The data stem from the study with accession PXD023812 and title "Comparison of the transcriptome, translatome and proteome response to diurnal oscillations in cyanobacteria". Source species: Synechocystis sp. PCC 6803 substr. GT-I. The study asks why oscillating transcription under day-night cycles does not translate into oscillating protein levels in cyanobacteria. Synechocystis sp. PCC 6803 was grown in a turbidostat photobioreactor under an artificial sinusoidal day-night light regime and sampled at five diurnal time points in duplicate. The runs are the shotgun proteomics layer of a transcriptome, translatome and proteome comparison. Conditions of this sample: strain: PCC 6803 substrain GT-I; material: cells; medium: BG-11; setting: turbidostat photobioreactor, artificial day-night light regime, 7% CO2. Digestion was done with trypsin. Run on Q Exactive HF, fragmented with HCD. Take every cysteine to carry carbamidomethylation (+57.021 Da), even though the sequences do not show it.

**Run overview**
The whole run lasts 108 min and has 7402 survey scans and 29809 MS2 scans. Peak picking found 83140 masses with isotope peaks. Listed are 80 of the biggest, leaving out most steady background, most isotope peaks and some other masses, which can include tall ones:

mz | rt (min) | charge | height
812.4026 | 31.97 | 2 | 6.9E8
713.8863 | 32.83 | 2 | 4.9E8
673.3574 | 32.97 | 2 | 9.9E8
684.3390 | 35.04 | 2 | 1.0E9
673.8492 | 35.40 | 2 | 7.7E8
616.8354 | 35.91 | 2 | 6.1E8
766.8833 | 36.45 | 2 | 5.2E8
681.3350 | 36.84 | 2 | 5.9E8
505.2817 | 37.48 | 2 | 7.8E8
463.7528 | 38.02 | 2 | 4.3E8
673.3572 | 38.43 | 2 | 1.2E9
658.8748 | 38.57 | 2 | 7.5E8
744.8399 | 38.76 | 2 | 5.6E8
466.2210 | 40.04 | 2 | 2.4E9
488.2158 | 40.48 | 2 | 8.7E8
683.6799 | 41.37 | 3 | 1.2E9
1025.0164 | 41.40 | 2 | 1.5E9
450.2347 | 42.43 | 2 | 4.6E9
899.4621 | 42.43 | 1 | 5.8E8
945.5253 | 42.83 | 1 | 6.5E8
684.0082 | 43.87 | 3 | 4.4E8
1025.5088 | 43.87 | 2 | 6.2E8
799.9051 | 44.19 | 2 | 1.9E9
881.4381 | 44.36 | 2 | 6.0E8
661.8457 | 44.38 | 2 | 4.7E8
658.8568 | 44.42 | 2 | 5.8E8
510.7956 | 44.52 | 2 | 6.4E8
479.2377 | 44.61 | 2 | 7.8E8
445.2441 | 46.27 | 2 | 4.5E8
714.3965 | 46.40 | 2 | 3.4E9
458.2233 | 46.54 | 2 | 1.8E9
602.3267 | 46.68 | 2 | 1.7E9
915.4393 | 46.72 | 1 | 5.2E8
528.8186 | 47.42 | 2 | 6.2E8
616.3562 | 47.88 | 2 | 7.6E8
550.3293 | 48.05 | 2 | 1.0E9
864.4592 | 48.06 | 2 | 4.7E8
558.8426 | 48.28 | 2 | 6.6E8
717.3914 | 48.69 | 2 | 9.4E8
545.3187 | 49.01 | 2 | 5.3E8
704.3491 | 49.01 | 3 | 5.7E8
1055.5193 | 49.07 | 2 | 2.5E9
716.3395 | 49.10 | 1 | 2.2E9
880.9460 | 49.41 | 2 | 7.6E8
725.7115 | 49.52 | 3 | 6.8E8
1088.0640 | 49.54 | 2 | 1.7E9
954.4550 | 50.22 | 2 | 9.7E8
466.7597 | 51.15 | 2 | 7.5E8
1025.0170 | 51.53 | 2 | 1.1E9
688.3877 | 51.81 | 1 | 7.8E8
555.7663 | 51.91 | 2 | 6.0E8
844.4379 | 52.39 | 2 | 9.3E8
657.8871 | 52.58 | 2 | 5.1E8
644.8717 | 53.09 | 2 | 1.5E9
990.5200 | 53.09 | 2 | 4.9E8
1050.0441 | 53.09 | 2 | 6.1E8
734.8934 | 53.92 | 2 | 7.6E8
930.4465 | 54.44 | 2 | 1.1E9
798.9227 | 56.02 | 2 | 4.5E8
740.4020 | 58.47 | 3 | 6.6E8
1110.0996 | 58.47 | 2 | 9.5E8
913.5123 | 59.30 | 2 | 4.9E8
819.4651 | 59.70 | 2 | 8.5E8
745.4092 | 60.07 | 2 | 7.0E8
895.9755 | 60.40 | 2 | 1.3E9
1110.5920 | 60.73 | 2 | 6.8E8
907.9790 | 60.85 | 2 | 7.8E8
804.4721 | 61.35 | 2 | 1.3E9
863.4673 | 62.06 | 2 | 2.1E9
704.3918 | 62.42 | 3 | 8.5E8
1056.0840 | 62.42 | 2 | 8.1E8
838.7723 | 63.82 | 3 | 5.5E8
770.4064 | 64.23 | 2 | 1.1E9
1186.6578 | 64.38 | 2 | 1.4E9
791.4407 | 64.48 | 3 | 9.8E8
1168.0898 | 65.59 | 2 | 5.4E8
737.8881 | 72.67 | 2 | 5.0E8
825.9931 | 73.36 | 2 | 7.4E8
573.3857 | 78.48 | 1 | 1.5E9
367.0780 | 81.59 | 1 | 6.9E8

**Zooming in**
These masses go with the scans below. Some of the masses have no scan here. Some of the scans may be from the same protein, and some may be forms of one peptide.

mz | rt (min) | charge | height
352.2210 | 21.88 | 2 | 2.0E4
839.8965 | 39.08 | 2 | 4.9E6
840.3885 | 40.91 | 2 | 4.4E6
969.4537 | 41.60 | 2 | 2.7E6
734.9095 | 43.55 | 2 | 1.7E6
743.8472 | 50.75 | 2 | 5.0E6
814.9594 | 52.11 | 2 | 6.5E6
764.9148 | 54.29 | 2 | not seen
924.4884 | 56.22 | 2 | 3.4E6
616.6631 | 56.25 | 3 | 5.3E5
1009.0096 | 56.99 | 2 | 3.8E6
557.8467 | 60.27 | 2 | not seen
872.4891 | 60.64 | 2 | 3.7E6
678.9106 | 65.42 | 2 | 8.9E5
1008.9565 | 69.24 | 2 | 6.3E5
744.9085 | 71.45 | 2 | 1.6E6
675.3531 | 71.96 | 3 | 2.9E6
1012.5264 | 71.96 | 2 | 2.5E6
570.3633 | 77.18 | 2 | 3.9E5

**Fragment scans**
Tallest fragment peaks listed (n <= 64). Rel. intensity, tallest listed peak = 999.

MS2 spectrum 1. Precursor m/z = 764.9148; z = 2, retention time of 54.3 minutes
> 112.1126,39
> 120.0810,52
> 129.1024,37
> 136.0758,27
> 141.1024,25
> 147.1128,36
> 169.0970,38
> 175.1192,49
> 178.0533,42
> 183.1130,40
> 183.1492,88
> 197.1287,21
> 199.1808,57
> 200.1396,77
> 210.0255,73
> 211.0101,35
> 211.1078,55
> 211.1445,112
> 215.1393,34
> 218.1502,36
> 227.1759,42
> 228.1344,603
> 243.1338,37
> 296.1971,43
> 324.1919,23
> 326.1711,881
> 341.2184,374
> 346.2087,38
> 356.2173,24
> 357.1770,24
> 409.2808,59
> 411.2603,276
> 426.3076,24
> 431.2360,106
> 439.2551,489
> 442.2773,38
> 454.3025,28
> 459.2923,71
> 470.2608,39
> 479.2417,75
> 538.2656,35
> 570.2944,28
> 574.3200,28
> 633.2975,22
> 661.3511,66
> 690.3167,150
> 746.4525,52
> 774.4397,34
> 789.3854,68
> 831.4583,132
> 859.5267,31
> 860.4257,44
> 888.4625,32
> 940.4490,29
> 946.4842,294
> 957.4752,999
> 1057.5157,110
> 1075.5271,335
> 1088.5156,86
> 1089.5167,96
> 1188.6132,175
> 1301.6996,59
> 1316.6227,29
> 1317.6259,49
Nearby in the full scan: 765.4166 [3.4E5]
Proposed sequence: LNLLEN[Deamidated]GLSDLQAK [99%]
Protein: Slr1959 protein (slr1959, P74097)
Ion assignments: 228.1344 [b2], 341.2184 [b3], 1075.5271 [y10], 946.4842 [y9], 1188.6132 [y11], 831.4583 [y8], 1057.5157 [y10-H2O], 200.1396 [a2], 459.2923 [y4], 661.3511 [y6], 1301.6996 [y12], 211.1078 [b2-NH3], 470.2608 [internal-NLLE], 346.2087 [y3], 129.1024 [y1-H2O], 147.1128 [y1], 218.1502 [y2], 538.2656 [y10++], 774.4397 [y7], 574.3200 [y5], 454.3025 [b4], 357.1770 [internal-DLQ], 426.3076 [a4], 356.2173 [internal-LLE], 324.1919 [b3-NH3]

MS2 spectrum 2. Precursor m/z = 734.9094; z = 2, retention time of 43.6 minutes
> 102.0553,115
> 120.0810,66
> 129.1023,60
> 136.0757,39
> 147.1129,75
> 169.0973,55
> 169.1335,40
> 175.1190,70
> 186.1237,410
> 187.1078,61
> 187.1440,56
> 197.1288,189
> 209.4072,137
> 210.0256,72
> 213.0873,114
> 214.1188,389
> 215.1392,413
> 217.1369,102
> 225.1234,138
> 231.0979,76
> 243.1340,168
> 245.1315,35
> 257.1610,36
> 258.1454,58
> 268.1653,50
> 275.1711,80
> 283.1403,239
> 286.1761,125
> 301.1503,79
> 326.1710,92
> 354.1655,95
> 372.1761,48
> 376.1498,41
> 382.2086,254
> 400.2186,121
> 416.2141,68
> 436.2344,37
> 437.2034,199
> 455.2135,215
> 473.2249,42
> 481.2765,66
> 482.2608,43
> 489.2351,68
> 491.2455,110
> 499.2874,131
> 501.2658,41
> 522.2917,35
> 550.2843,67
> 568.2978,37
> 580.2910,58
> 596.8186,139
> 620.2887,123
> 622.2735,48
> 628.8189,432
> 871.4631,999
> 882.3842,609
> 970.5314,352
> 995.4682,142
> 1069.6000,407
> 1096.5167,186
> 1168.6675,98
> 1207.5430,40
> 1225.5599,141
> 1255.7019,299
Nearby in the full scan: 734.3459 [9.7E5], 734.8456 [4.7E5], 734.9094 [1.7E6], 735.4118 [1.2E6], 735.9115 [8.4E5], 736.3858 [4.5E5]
Proposed sequence: NVSVVVPTLNEAAR [90%]
Protein: Sll1004 protein (sll1004, P73024)
Ion assignments: 871.4631 [y8], 215.1392 [internal-TL], 186.1237 [a2], 1069.6000 [y10], 214.1188 [b2], 970.5314 [y9], 1255.7019 [y12], 382.2086 [b4-H2O], 283.1403 [b3-H2O], 197.1288 [internal-VP], 499.2874 [b5], 286.1761 [internal-VSV], 400.2186 [b4], 102.0553 [imm(E)], 1168.6675 [y11], 301.1503 [b3], 175.1190 [y1], 481.2765 [b5-H2O], 187.1078 [internal-VS], 187.1440 [internal-TL-CO], 169.0973 [internal-VS-H2O], 268.1653 [internal-VSV-H2O], 482.2608 [b5-NH3], 169.1335 [internal-VP-CO], 436.2344 [y8++]

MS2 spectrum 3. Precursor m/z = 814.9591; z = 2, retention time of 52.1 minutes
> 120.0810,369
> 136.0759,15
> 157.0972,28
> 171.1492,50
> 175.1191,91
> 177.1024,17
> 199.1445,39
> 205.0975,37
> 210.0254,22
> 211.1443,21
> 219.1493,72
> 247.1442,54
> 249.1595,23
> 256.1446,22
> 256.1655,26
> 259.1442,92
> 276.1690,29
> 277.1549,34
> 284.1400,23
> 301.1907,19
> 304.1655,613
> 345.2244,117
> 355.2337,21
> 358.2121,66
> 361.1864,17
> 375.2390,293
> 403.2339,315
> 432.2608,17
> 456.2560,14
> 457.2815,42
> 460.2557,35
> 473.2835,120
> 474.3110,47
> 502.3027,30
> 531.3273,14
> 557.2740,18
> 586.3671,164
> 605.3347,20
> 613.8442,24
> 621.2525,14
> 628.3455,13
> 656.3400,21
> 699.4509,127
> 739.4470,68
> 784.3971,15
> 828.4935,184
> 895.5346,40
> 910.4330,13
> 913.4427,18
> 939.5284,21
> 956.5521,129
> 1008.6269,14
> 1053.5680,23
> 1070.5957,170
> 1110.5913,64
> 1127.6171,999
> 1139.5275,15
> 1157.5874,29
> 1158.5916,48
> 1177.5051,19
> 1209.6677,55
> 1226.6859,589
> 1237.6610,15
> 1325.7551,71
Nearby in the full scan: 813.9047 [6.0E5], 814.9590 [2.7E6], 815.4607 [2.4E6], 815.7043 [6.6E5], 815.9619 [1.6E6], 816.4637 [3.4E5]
Proposed sequence: VGFVVGNQEIIQGLR [99%]
Protein: Aspartate aminotransferase (aspC, Q55679)
Ion assignments: 1127.6171 [y10], 304.1655 [b3], 1226.6859 [y11], 120.0810 [imm(F)], 403.2339 [b4], 375.2390 [a4], 828.4935 [y7], 1070.5957 [y9], 586.3671 [y5], 956.5521 [y8], 699.4509 [y6], 473.2835 [y4], 345.2244 [y3], 175.1191 [y1], 219.1493 [internal-FV-CO], 1325.7551 [y12], 1110.5913 [y10-NH3], 1209.6677 [y11-NH3], 247.1442 [internal-FV], 171.1492 [internal-VV-CO], 474.3110 [a5], 199.1445 [internal-VV], 205.0975 [internal-GF], 502.3027 [b5], 276.1690 [a3], 157.0972 [b2], 256.1655 [internal-VVG], 613.8442 [y11++], 1053.5680 [y9-NH3], 656.3400 [b7-NH3], 355.2337 [internal-IIQ], 939.5284 [y8-NH3], 605.3347 [y11-NH3++], 913.4427 [b9-NH3], 177.1024 [internal-GF-CO], 784.3971 [b8-NH3], 456.2560 [y4-NH3]

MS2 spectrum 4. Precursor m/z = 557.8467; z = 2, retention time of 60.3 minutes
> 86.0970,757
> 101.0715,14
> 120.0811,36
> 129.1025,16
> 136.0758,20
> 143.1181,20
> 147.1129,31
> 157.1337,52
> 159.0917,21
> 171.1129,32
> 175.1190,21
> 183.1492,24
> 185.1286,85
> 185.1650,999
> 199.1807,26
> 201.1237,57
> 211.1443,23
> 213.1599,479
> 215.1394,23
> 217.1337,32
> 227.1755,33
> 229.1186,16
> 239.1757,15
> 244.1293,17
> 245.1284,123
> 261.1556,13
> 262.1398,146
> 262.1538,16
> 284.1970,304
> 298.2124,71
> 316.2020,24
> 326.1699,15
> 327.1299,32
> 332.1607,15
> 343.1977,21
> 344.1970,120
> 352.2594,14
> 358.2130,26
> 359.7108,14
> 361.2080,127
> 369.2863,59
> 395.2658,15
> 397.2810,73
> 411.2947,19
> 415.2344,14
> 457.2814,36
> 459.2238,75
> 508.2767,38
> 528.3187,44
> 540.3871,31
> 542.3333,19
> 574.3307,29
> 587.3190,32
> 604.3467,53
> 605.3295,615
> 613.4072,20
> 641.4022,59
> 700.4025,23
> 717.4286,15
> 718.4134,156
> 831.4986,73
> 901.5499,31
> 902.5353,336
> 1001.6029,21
Proposed sequence: LVALLPFVN[Deamidated]K [98%]
Protein: Small ribosomal subunit protein bS18 (rpsR, P48946)
Ion assignments: 185.1650 [a2], 86.0970 [imm(L/I)], 605.3295 [y5], 213.1599 [b2], 902.5353 [y8], 284.1970 [b3], 718.4134 [y6], 262.1398 [y2], 361.2080 [y3], 245.1284 [internal-PF], 344.1970 [internal-PFV], 185.1286 [internal-AL], 459.2238 [internal-PFVN[Deamidated]], 831.4986 [y7], 397.2810 [b4], 298.2124 [internal-ALL], 369.2863 [a4], 157.1337 [internal-AL-CO], 508.2767 [y4], 457.2814 [internal-LPFV], 120.0811 [imm(F)], 227.1755 [internal-LL], 171.1129 [internal-VA], 217.1337 [internal-PF-CO], 147.1129 [y1], 199.1807 [internal-LL-CO], 358.2130 [internal-LPF], 183.1492 [internal-LP-CO], 211.1443 [internal-LP], 343.1977 [y3-H2O], 1001.6029 [y9], 143.1181 [internal-VA-CO], 244.1293 [y2-H2O], 129.1025 [y1-H2O], 395.2658 [internal-ALLP], 359.7108 [y6++]

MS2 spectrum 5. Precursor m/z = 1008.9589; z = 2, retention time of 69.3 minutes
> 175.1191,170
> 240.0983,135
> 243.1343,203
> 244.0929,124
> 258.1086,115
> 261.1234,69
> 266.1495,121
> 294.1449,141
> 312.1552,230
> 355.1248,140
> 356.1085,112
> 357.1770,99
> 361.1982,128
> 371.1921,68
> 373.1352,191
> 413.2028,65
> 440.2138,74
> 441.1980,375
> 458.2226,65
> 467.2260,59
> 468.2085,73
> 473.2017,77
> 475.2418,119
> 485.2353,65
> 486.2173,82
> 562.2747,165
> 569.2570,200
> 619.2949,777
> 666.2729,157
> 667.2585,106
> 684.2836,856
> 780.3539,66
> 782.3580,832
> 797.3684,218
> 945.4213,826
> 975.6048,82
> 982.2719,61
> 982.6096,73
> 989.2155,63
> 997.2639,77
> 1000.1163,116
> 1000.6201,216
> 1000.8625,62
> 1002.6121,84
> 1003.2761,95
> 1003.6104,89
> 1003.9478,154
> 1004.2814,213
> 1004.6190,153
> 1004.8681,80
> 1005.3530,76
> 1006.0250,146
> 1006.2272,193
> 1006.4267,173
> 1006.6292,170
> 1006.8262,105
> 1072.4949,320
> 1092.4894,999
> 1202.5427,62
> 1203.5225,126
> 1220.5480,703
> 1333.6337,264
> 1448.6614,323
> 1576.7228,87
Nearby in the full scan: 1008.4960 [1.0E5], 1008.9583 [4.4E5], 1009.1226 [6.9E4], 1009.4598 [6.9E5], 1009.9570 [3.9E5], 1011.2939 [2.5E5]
Proposed sequence: [Gln->pyro-Glu]-QSLEQDLQFYYGSNWR [99%]
Protein: Heme oxygenase 1 (pbsA1, P72849)
Ion assignments: 1092.4894 [y8], 684.2836 [b6], 782.3580 [y6], 945.4213 [y7], 619.2949 [y5], 1220.5480 [y9], 441.1980 [b4], 1448.6614 [y11], 1072.4949 [b9], 1333.6337 [y10], 312.1552 [b3], 797.3684 [b7], 243.1343 [internal-LE], 569.2570 [b5], 373.1352 [internal-EQD], 175.1191 [y1], 562.2747 [y4], 666.2729 [b6-H2O], 294.1449 [b3-H2O], 355.1248 [internal-EQD-H2O], 240.0983 [internal-EQ-H2O], 361.1982 [y2], 1203.5225 [y9-NH3], 244.0929 [internal-QD], 475.2418 [y3], 258.1086 [internal-EQ], 667.2585 [b6-NH3], 357.1770 [internal-QDL], 1576.7228 [y12], 486.2173 [internal-LEQD], 371.1921 [internal-LEQ], 413.2028 [a4], 458.2226 [internal-SLEQ], 485.2353 [internal-QDLQ], 1202.5427 [y9-H2O]

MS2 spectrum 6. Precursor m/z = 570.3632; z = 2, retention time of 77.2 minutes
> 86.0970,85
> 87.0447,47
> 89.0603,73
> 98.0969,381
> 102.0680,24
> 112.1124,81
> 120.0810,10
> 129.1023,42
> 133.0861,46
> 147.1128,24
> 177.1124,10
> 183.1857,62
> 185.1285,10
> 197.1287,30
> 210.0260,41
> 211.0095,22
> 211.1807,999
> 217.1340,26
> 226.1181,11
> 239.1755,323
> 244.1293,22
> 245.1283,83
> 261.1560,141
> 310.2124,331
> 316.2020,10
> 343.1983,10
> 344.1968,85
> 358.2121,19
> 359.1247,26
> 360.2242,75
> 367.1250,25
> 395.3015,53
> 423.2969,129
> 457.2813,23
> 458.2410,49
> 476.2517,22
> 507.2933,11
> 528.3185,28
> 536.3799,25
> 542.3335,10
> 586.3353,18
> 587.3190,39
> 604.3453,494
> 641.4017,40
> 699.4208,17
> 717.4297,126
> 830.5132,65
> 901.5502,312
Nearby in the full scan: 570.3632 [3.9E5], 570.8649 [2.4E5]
Proposed sequence: [Delta:H(2)C(2)]-LVALLPFVNK [90%]
Protein: Small ribosomal subunit protein bS18 (rpsR, P48946)
Ion assignments: 211.1807 [a2], 604.3453 [y5], 310.2124 [b3], 239.1755 [b2], 901.5502 [y8], 261.1560 [y2], 423.2969 [b4], 717.4297 [y6], 344.1968 [internal-PFV], 86.0970 [imm(L/I)], 245.1283 [internal-PF], 112.1124 [a1], 360.2242 [y3], 830.5132 [y7], 395.3015 [a4], 458.2410 [internal-PFVN], 129.1023 [y1-H2O], 587.3190 [y5-NH3], 217.1340 [internal-PF-CO], 536.3799 [b5], 147.1128 [y1], 457.2813 [internal-LPFV], 244.1293 [y2-NH3], 358.2121 [internal-LPF], 507.2933 [y4], 343.1983 [y3-NH3], 120.0810 [imm(F)], 185.1285 [internal-AL]

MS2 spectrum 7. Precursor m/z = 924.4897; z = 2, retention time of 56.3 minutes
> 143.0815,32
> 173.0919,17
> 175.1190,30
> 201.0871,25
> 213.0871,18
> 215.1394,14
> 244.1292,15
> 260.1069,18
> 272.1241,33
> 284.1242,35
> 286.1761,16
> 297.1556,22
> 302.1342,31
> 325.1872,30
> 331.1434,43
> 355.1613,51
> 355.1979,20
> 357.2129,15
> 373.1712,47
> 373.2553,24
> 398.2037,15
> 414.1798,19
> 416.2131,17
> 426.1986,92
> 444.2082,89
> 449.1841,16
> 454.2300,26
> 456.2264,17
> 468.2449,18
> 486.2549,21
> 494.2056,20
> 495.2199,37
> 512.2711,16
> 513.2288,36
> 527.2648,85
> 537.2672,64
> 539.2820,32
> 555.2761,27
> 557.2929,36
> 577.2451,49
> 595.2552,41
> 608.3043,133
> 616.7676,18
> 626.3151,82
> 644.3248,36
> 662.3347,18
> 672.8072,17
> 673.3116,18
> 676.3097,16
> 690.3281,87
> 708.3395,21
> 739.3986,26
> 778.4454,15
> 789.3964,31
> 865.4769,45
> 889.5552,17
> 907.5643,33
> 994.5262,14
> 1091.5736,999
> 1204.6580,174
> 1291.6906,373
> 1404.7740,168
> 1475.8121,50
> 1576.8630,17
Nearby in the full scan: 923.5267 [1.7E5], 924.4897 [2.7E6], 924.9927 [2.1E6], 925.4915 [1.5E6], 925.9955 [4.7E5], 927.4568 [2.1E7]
Proposed sequence: AAETALSLPESYIEVVR [99%]
Protein: Aspartate aminotransferase (aspC, Q55679)
Ion assignments: 1091.5736 [y9], 1291.6906 [y11], 1204.6580 [y10], 1404.7740 [y12], 426.1986 [b5-H2O], 444.2082 [b5], 626.3151 [b7-H2O], 355.1613 [b4-H2O], 1475.8121 [y13], 373.1712 [b4], 865.4769 [y7], 644.3248 [b7], 557.2929 [b6], 284.1242 [internal-AET-H2O], 272.1241 [b3], 143.0815 [b2], 539.2820 [b6-H2O], 302.1342 [internal-AET], 175.1190 [y1], 739.3986 [b8-H2O], 201.0871 [internal-AE], 373.2553 [y3], 416.2131 [a5], 173.0919 [internal-TA], 1576.8630 [y14], 286.1761 [internal-TAL], 244.1292 [a3], 778.4454 [y6], 994.5262 [y8]

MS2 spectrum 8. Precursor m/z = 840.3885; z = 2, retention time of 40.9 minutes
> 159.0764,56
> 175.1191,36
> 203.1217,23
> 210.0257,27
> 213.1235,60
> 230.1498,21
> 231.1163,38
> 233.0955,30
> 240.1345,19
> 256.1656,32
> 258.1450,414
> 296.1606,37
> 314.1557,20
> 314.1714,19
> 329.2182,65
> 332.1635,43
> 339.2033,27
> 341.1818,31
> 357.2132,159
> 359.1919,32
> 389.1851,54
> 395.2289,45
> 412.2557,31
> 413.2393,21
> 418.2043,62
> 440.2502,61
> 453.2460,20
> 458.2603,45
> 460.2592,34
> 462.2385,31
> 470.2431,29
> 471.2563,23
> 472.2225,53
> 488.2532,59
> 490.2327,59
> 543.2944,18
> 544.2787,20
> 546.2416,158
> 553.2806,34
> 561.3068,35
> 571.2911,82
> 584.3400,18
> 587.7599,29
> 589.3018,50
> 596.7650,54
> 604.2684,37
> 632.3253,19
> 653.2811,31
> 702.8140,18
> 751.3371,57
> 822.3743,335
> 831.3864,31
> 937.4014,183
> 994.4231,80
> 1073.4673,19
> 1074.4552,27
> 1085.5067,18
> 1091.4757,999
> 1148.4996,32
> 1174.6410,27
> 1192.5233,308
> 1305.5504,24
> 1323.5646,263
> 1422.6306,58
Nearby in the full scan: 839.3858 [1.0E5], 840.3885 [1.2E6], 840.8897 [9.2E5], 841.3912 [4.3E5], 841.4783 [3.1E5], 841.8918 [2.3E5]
Proposed sequence: TGVVMTPGN[Deamidated]AFGEGGER [99%]
Protein: Aspartate aminotransferase (aspC, Q55679)
Ion assignments: 1091.4757 [y11], 258.1450 [b3], 822.3743 [y8], 1192.5233 [y12], 1323.5646 [y13], 937.4014 [y9], 357.2132 [b4], 546.2416 [y11++], 571.2911 [b6-H2O], 994.4231 [y10], 329.2182 [a4], 418.2043 [y4], 488.2532 [b5], 1422.6306 [y14], 751.3371 [y7], 159.0764 [b2], 596.7650 [y12++], 589.3018 [b6], 332.1635 [internal-VMT], 231.1163 [internal-VM], 604.2684 [y6], 175.1191 [y1], 561.3068 [a6], 460.2592 [a5], 256.1656 [internal-GVV], 831.3864 [prec-H2O++], 653.2811 [y13-H2O++], 233.0955 [internal-MT], 587.7599 [y12-H2O++], 470.2431 [b5-H2O], 1074.4552 [y11-NH3], 339.2033 [b4-H2O], 1305.5504 [y13-H2O], 203.1217 [internal-VM-CO], 230.1498 [a3], 314.1557 [internal-VMT-H2O], 1073.4673 [y11-H2O], 240.1345 [b3-H2O], 702.8140 [y14-H2O++]

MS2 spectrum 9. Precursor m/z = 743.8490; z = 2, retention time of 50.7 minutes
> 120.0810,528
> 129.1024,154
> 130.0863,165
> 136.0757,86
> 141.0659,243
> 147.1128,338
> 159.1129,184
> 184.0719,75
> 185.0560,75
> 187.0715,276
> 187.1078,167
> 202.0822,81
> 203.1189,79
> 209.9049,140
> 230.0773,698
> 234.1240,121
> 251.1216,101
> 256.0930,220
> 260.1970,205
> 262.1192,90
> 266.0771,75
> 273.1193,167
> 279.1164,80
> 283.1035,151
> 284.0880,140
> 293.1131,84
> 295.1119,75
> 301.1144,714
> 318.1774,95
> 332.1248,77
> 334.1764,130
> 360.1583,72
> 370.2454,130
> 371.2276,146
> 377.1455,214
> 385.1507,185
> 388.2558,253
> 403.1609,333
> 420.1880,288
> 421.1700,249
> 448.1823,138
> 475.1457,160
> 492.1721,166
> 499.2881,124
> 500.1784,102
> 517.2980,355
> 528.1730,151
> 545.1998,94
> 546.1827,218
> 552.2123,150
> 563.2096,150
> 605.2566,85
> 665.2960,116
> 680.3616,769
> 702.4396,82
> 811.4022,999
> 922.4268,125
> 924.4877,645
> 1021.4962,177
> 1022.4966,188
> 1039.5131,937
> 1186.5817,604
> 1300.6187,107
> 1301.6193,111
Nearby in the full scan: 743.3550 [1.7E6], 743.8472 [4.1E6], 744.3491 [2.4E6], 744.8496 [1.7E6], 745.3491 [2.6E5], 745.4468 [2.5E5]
Proposed sequence: no peptide assigned

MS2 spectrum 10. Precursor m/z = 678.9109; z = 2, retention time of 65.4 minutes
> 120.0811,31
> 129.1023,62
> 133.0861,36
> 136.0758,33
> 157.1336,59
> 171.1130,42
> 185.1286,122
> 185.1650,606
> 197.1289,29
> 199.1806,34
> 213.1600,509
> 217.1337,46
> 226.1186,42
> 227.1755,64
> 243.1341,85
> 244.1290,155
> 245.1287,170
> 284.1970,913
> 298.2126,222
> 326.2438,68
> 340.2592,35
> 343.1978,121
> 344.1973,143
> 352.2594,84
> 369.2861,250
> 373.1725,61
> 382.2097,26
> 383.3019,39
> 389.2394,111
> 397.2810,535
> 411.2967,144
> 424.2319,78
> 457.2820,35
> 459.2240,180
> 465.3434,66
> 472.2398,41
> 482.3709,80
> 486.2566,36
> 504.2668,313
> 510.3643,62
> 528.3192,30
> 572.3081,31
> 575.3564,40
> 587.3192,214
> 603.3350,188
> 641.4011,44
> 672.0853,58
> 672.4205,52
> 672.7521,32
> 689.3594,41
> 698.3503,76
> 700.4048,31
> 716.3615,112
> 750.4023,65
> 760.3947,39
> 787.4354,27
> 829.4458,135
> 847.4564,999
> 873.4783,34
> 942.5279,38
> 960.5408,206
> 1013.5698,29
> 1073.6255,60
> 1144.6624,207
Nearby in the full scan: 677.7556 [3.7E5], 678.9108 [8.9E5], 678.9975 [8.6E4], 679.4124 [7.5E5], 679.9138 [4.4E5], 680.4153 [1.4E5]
Against scan 4, the neutral mass is about 242.13 Da heavier. Recurring here: scan 4's b2, b3 and b4. Shifted by that mass: that scan's y1 to 389.2394 (y3 here), y2 to 504.2668 (y4 here), y3 to 603.3350 (y5 here), y4 to 750.4023 (y6 here), y5 to 847.4564 (y7 here).
Proposed sequence: LVALLPFVN[Deamidated]KEI [99%]
Protein: Small ribosomal subunit protein bS18 (rpsR, P48946)
Ion assignments: 847.4564 [y7], 284.1970 [b3], 185.1650 [a2], 397.2810 [b4], 213.1600 [b2], 504.2668 [y4], 369.2861 [a4], 298.2126 [internal-ALL], 587.3192 [internal-PFVN[Deamidated]K], 1144.6624 [y10], 960.5408 [y8], 603.3350 [y5], 459.2240 [internal-PFVN[Deamidated]], 245.1287 [internal-PF], 244.1290 [internal-N[Deamidated]K], 344.1973 [internal-PFV], 829.4458 [y7-H2O], 185.1286 [internal-AL], 343.1978 [internal-VN[Deamidated]K], 716.3615 [internal-PFVN[Deamidated]KE], 389.2394 [y3], 243.1341 [y2-H2O], 482.3709 [a5], 424.2319 [y7++], 750.4023 [y6], 227.1755 [internal-LL], 510.3643 [b5], 373.1725 [internal-N[Deamidated]KE], 1073.6255 [y9], 157.1336 [internal-AL-CO], 217.1337 [internal-PF-CO], 171.1130 [internal-VA], 472.2398 [internal-VN[Deamidated]KE], 942.5279 [y8-H2O], 486.2566 [y4-H2O], 457.2820 [internal-LPFV], 199.1806 [internal-LL-CO], 120.0811 [imm(F)]

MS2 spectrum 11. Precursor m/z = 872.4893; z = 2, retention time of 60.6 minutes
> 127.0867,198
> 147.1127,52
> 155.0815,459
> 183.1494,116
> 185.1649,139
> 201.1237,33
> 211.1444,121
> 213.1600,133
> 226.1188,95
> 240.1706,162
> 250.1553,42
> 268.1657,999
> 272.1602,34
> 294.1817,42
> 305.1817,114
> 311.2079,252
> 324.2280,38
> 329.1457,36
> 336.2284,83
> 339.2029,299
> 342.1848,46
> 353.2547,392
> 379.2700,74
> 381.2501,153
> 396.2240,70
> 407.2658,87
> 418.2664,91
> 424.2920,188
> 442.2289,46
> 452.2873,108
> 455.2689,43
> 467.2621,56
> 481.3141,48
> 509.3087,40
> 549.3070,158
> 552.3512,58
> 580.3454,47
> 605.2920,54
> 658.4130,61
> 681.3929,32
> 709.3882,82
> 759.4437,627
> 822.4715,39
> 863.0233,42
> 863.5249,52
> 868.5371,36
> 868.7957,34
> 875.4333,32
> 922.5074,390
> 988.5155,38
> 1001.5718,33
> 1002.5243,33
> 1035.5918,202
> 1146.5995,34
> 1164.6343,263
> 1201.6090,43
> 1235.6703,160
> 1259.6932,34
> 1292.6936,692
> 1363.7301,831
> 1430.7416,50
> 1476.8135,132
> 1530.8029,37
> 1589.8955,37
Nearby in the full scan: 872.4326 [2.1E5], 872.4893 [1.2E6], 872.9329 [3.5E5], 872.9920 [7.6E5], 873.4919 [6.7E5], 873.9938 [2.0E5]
Proposed sequence: GPLIAGAEIYPIMLSAK [99%]
Protein: Aspartate aminotransferase (aspC, Q55679)
Ion assignments: 268.1657 [b3], 1363.7301 [y13], 1292.6936 [y12], 759.4437 [y7], 155.0815 [b2], 353.2547 [a4], 922.5074 [y8], 1164.6343 [y10], 1035.5918 [y9], 127.0867 [a2], 424.2920 [a5], 240.1706 [a3], 1235.6703 [y11], 549.3070 [y5], 381.2501 [b4], 1476.8135 [y14], 211.1444 [internal-PL], 183.1494 [internal-PL-CO], 305.1817 [y3], 452.2873 [b5], 418.2664 [y4], 709.3882 [b8], 552.3512 [a7], 147.1127 [y1], 481.3141 [a6], 580.3454 [b7], 342.1848 [internal-PIM], 455.2689 [internal-PIML], 250.1553 [b3-H2O], 509.3087 [b6], 822.4715 [b9], 324.2280 [internal-PLI], 1589.8955 [y15], 329.1457 [internal-AGAE], 272.1602 [internal-LSA], 201.1237 [y2-NH3], 681.3929 [a8]

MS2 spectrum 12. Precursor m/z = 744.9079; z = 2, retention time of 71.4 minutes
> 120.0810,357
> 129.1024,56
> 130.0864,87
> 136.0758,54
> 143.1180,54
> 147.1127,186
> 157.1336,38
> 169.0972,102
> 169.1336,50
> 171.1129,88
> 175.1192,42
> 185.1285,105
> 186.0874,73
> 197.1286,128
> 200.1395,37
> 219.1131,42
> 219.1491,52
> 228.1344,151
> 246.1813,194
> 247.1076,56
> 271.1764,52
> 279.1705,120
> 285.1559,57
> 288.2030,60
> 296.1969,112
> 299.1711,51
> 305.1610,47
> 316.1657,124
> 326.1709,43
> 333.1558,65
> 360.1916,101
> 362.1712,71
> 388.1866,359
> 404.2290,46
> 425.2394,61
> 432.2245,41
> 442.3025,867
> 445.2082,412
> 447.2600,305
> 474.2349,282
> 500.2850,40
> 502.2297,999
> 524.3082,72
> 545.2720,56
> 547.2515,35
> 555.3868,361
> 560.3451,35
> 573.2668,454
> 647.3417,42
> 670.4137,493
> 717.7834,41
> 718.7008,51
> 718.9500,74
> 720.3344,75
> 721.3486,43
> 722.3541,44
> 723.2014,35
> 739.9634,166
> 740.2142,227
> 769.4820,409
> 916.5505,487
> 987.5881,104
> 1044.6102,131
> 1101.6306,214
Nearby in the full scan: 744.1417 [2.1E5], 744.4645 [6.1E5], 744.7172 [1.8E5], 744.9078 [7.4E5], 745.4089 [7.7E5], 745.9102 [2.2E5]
Proposed sequence: [Gln->pyro-Glu]-QYLGGAFVDLPVVK [99%]
Protein: Slr1681 protein (slr1681, P74276)
Ion assignments: 502.2297 [b5], 442.3025 [y4], 670.4137 [y6], 916.5505 [y8], 573.2668 [b6], 445.2082 [b4], 769.4820 [y7], 555.3868 [y5], 388.1866 [b3], 120.0810 [imm(F)], 474.2349 [a5], 1101.6306 [y11], 246.1813 [y2], 147.1127 [y1], 228.1344 [internal-LGG], 1044.6102 [y10], 197.1286 [internal-PV], 296.1969 [internal-PVV], 987.5881 [y9], 360.1916 [a3], 171.1129 [internal-LG], 130.0864 [y1-NH3], 720.3344 [b7], 186.0874 [internal-GGA], 362.1712 [internal-FVD], 333.1558 [internal-GGAF], 425.2394 [internal-VDLP], 545.2720 [a6], 129.1024 [y1-H2O], 247.1076 [a2], 136.0758 [imm(Y)], 143.1180 [internal-LG-CO], 299.1711 [internal-LGGA], 169.1336 [internal-PV-CO], 326.1709 [internal-DLP], 219.1131 [internal-AF]

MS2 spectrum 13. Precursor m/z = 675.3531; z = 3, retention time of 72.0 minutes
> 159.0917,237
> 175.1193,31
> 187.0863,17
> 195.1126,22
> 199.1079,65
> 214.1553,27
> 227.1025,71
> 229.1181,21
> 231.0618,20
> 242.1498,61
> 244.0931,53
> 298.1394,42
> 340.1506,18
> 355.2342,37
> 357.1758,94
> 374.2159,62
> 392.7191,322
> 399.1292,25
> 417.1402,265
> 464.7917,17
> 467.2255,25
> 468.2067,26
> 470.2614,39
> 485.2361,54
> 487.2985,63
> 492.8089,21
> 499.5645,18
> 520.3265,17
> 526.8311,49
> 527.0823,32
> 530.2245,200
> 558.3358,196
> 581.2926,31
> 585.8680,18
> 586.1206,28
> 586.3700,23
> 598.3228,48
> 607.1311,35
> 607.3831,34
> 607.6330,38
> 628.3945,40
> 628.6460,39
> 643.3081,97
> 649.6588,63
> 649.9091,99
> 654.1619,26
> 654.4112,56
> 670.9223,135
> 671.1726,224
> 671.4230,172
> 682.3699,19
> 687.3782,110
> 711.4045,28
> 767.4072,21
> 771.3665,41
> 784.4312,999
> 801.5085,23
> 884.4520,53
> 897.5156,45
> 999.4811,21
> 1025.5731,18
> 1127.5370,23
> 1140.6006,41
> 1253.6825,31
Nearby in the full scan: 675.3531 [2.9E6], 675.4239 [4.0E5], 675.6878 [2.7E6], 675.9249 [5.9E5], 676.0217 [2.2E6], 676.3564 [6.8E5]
Proposed sequence: DDWLIQLDQIPEAIAQR [99%]
Protein: Aspartate aminotransferase (aspC, Q55679)
Ion assignments: 784.4312 [y7], 392.7191 [y7++], 417.1402 [b3], 159.0917 [imm(W)], 530.2245 [b4], 558.3358 [y5], 687.3782 [y6], 643.3081 [b5], 357.1758 [internal-QLD], 227.1025 [internal-PE], 199.1079 [internal-PE-CO], 487.2985 [y4], 374.2159 [y3], 242.1498 [internal-IQ], 485.2361 [internal-QLDQ], 244.0931 [internal-DQ], 884.4520 [b7], 897.5156 [y8], 298.1394 [internal-PEA], 1140.6006 [y10], 771.3665 [b6], 470.2614 [internal-IQLD], 355.2342 [internal-LIQ], 1253.6825 [y11], 175.1193 [y1], 214.1553 [internal-IQ-CO], 399.1292 [b3-H2O], 1127.5370 [b9], 229.1181 [internal-LD], 767.4072 [y7-NH3], 999.4811 [b8], 231.0618 [b2], 682.3699 [y12-H2O++], 1025.5731 [y9]

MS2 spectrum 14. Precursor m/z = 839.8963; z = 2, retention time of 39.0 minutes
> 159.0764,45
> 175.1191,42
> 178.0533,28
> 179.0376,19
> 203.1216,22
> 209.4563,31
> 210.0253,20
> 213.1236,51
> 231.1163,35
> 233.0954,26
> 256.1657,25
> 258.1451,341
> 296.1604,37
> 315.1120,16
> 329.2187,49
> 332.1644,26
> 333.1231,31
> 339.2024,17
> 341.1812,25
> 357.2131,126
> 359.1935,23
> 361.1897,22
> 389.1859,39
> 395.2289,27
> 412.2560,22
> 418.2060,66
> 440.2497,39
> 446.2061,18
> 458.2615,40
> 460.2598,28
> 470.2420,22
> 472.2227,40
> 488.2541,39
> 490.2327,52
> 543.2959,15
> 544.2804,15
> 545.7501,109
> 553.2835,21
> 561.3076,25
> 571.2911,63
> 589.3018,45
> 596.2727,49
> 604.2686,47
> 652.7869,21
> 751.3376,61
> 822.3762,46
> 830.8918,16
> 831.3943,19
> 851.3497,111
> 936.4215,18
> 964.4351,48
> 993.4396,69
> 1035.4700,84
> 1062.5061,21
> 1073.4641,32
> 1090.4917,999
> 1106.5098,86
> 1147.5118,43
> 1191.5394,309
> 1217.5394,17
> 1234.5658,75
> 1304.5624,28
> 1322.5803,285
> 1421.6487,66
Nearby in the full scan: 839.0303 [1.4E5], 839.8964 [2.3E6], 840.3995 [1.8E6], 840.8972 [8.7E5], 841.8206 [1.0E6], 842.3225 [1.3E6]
Relative to scan 8, this peptide measures about 0.98 Da lighter. Shared peaks include that scan's b4, b5, b6, y1, y4, y6, y7 and y8. Shifted by that mass, divided by the ion's charge: that scan's y9 to 936.4215, y10 to 993.4396, y11 to 1090.4917, y11++ to 545.7501, y12 to 1191.5394.
Proposed sequence: TGVVMTPGNAFGEGGER [99%]
Protein: Aspartate aminotransferase (aspC, Q55679)
Ion assignments: 1090.4917 [y11], 258.1451 [b3], 1191.5394 [y12], 1322.5803 [y13], 357.2131 [b4], 545.7501 [y11++], 993.4396 [y10], 418.2060 [y4], 1421.6487 [y14], 571.2911 [b6-H2O], 751.3376 [y7], 596.2727 [y12++], 329.2187 [a4], 604.2686 [y6], 822.3762 [y8], 589.3018 [b6], 159.0764 [b2], 175.1191 [y1], 488.2541 [b5], 231.1163 [internal-VM], 1073.4641 [y11-NH3], 1304.5624 [y13-H2O], 460.2598 [a5], 332.1644 [internal-VMT], 233.0954 [internal-MT], 561.3076 [a6], 256.1657 [internal-GVV], 203.1216 [internal-VM-CO], 470.2420 [b5-H2O], 652.7869 [y13-H2O++], 831.3943 [prec-H2O++ isotope], 936.4215 [y9], 339.2024 [b4-H2O], 830.8918 [prec-H2O++]

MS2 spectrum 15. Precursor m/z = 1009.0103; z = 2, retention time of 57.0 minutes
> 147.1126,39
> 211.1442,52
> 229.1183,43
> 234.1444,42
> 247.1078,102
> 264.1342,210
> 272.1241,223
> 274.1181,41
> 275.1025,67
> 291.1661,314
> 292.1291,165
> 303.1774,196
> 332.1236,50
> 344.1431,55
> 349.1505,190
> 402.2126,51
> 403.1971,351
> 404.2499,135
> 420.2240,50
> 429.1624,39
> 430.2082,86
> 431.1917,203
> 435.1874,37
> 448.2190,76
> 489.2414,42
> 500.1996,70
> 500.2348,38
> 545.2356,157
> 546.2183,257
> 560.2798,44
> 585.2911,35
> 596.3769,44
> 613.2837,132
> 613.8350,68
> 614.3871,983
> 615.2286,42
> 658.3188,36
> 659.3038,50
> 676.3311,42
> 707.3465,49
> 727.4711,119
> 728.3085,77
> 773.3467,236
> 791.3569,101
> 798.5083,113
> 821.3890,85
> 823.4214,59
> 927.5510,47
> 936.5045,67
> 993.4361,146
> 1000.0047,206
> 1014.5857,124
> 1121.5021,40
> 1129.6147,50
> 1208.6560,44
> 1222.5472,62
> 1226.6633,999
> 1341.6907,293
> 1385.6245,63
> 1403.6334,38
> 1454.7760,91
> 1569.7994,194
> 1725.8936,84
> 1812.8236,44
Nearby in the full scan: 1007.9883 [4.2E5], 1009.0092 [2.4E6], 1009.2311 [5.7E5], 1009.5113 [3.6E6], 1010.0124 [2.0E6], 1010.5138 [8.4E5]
Proposed sequence: QYGVDLDPDSEALPLIGSK [99%]
Protein: Aspartate aminotransferase (aspC, Q55679)
Ion assignments: 1226.6633 [y12], 614.3871 [y6], 291.1661 [y3], 1341.6907 [y13], 546.2183 [b5-NH3], 773.3467 [b7-H2O], 272.1241 [internal-GVD], 264.1342 [a2], 1000.0047 [prec-H2O++], 431.1917 [b4-NH3], 1569.7994 [y15], 349.1505 [b3], 292.1291 [b2], 545.2356 [b5-H2O], 404.2499 [y4], 613.2837 [internal-PDSEAL], 1014.5857 [y10], 727.4711 [y7], 798.5083 [y8], 791.3569 [b7], 1454.7760 [y14], 430.2082 [b4-H2O], 1725.8936 [y17], 448.2190 [b4], 500.1996 [internal-PDSEA], 613.8350 [y12++], 275.1025 [b2-NH3], 1385.6245 [b13-H2O], 344.1431 [internal-DLD], 211.1442 [internal-LP], 1129.6147 [y11], 332.1236 [b3-NH3], 420.2240 [a4], 659.3038 [b6-NH3], 927.5510 [y9], 596.3769 [y6-H2O], 1208.6560 [y12-H2O], 229.1183 [internal-DL], 676.3311 [b6], 234.1444 [y2], 274.1181 [b2-H2O], 429.1624 [internal-PDSE], 147.1126 [y1], 1403.6334 [b13], 435.1874 [internal-YGVD], 658.3188 [b6-H2O]

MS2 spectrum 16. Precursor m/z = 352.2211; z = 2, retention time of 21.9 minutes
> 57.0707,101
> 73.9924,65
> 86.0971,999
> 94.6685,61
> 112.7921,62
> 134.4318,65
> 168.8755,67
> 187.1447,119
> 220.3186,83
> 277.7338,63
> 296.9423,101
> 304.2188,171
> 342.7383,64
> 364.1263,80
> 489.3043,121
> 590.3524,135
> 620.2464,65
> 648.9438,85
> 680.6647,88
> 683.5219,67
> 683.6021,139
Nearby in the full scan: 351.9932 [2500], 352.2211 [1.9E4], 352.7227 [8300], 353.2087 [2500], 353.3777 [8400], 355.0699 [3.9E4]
Proposed sequence: ITGLTAK [90%]
Protein: Small ribosomal subunit protein bS18 (rpsR, P48946)
Ion assignments: 86.0971 [imm(L/I)], 590.3524 [y6], 489.3043 [y5], 187.1447 [a2]

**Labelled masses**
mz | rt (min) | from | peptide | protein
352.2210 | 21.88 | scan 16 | ITGLTAK | rpsR
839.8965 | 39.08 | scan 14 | TGVVMTPGNAFGEGGER | aspC
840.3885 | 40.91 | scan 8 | TGVVMTPGN[Deamidated]AFGEGGER | aspC
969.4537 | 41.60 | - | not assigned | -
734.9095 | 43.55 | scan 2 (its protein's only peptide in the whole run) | NVSVVVPTLNEAAR | Sll1004 protein (P73024) (rests on one peptide)
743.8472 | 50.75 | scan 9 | not assigned | -
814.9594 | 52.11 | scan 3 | VGFVVGNQEIIQGLR | aspC
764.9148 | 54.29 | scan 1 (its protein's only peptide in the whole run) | LNLLEN[Deamidated]GLSDLQAK | Slr1959 protein (P74097) (rests on one peptide)
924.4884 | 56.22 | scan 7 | AAETALSLPESYIEVVR | aspC
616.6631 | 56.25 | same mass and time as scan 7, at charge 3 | AAETALSLPESYIEVVR | aspC
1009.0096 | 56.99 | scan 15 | QYGVDLDPDSEALPLIGSK | aspC
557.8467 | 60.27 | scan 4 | LVALLPFVN[Deamidated]K | rpsR
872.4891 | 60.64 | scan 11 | GPLIAGAEIYPIMLSAK | aspC
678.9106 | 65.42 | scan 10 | LVALLPFVN[Deamidated]KEI | rpsR
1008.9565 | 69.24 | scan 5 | [Gln->pyro-Glu]-QSLEQDLQFYYGSNWR | pbsA1
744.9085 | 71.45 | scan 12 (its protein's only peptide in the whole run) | [Gln->pyro-Glu]-QYLGGAFVDLPVVK | Slr1681 protein (P74276) (rests on one peptide)
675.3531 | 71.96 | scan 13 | DDWLIQLDQIPEAIAQR | aspC
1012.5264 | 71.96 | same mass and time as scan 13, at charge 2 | DDWLIQLDQIPEAIAQR | aspC
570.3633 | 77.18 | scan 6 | [Delta:H(2)C(2)]-LVALLPFVNK | rpsR

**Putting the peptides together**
- Scans 3, 7, 8, 11, 13, 14 and 15: 6 peptides of Aspartate aminotransferase (aspC, Q55679). These scans cover residues 89-107, 137-170, 252-266, 283-299 and 350-366 of its 394 residues.
- Scans 4, 6, 10 and 16: 3 peptides of Small ribosomal subunit protein bS18 (rpsR, P48946). These scans cover residues 40-46 and 60-71 of its 71 residues.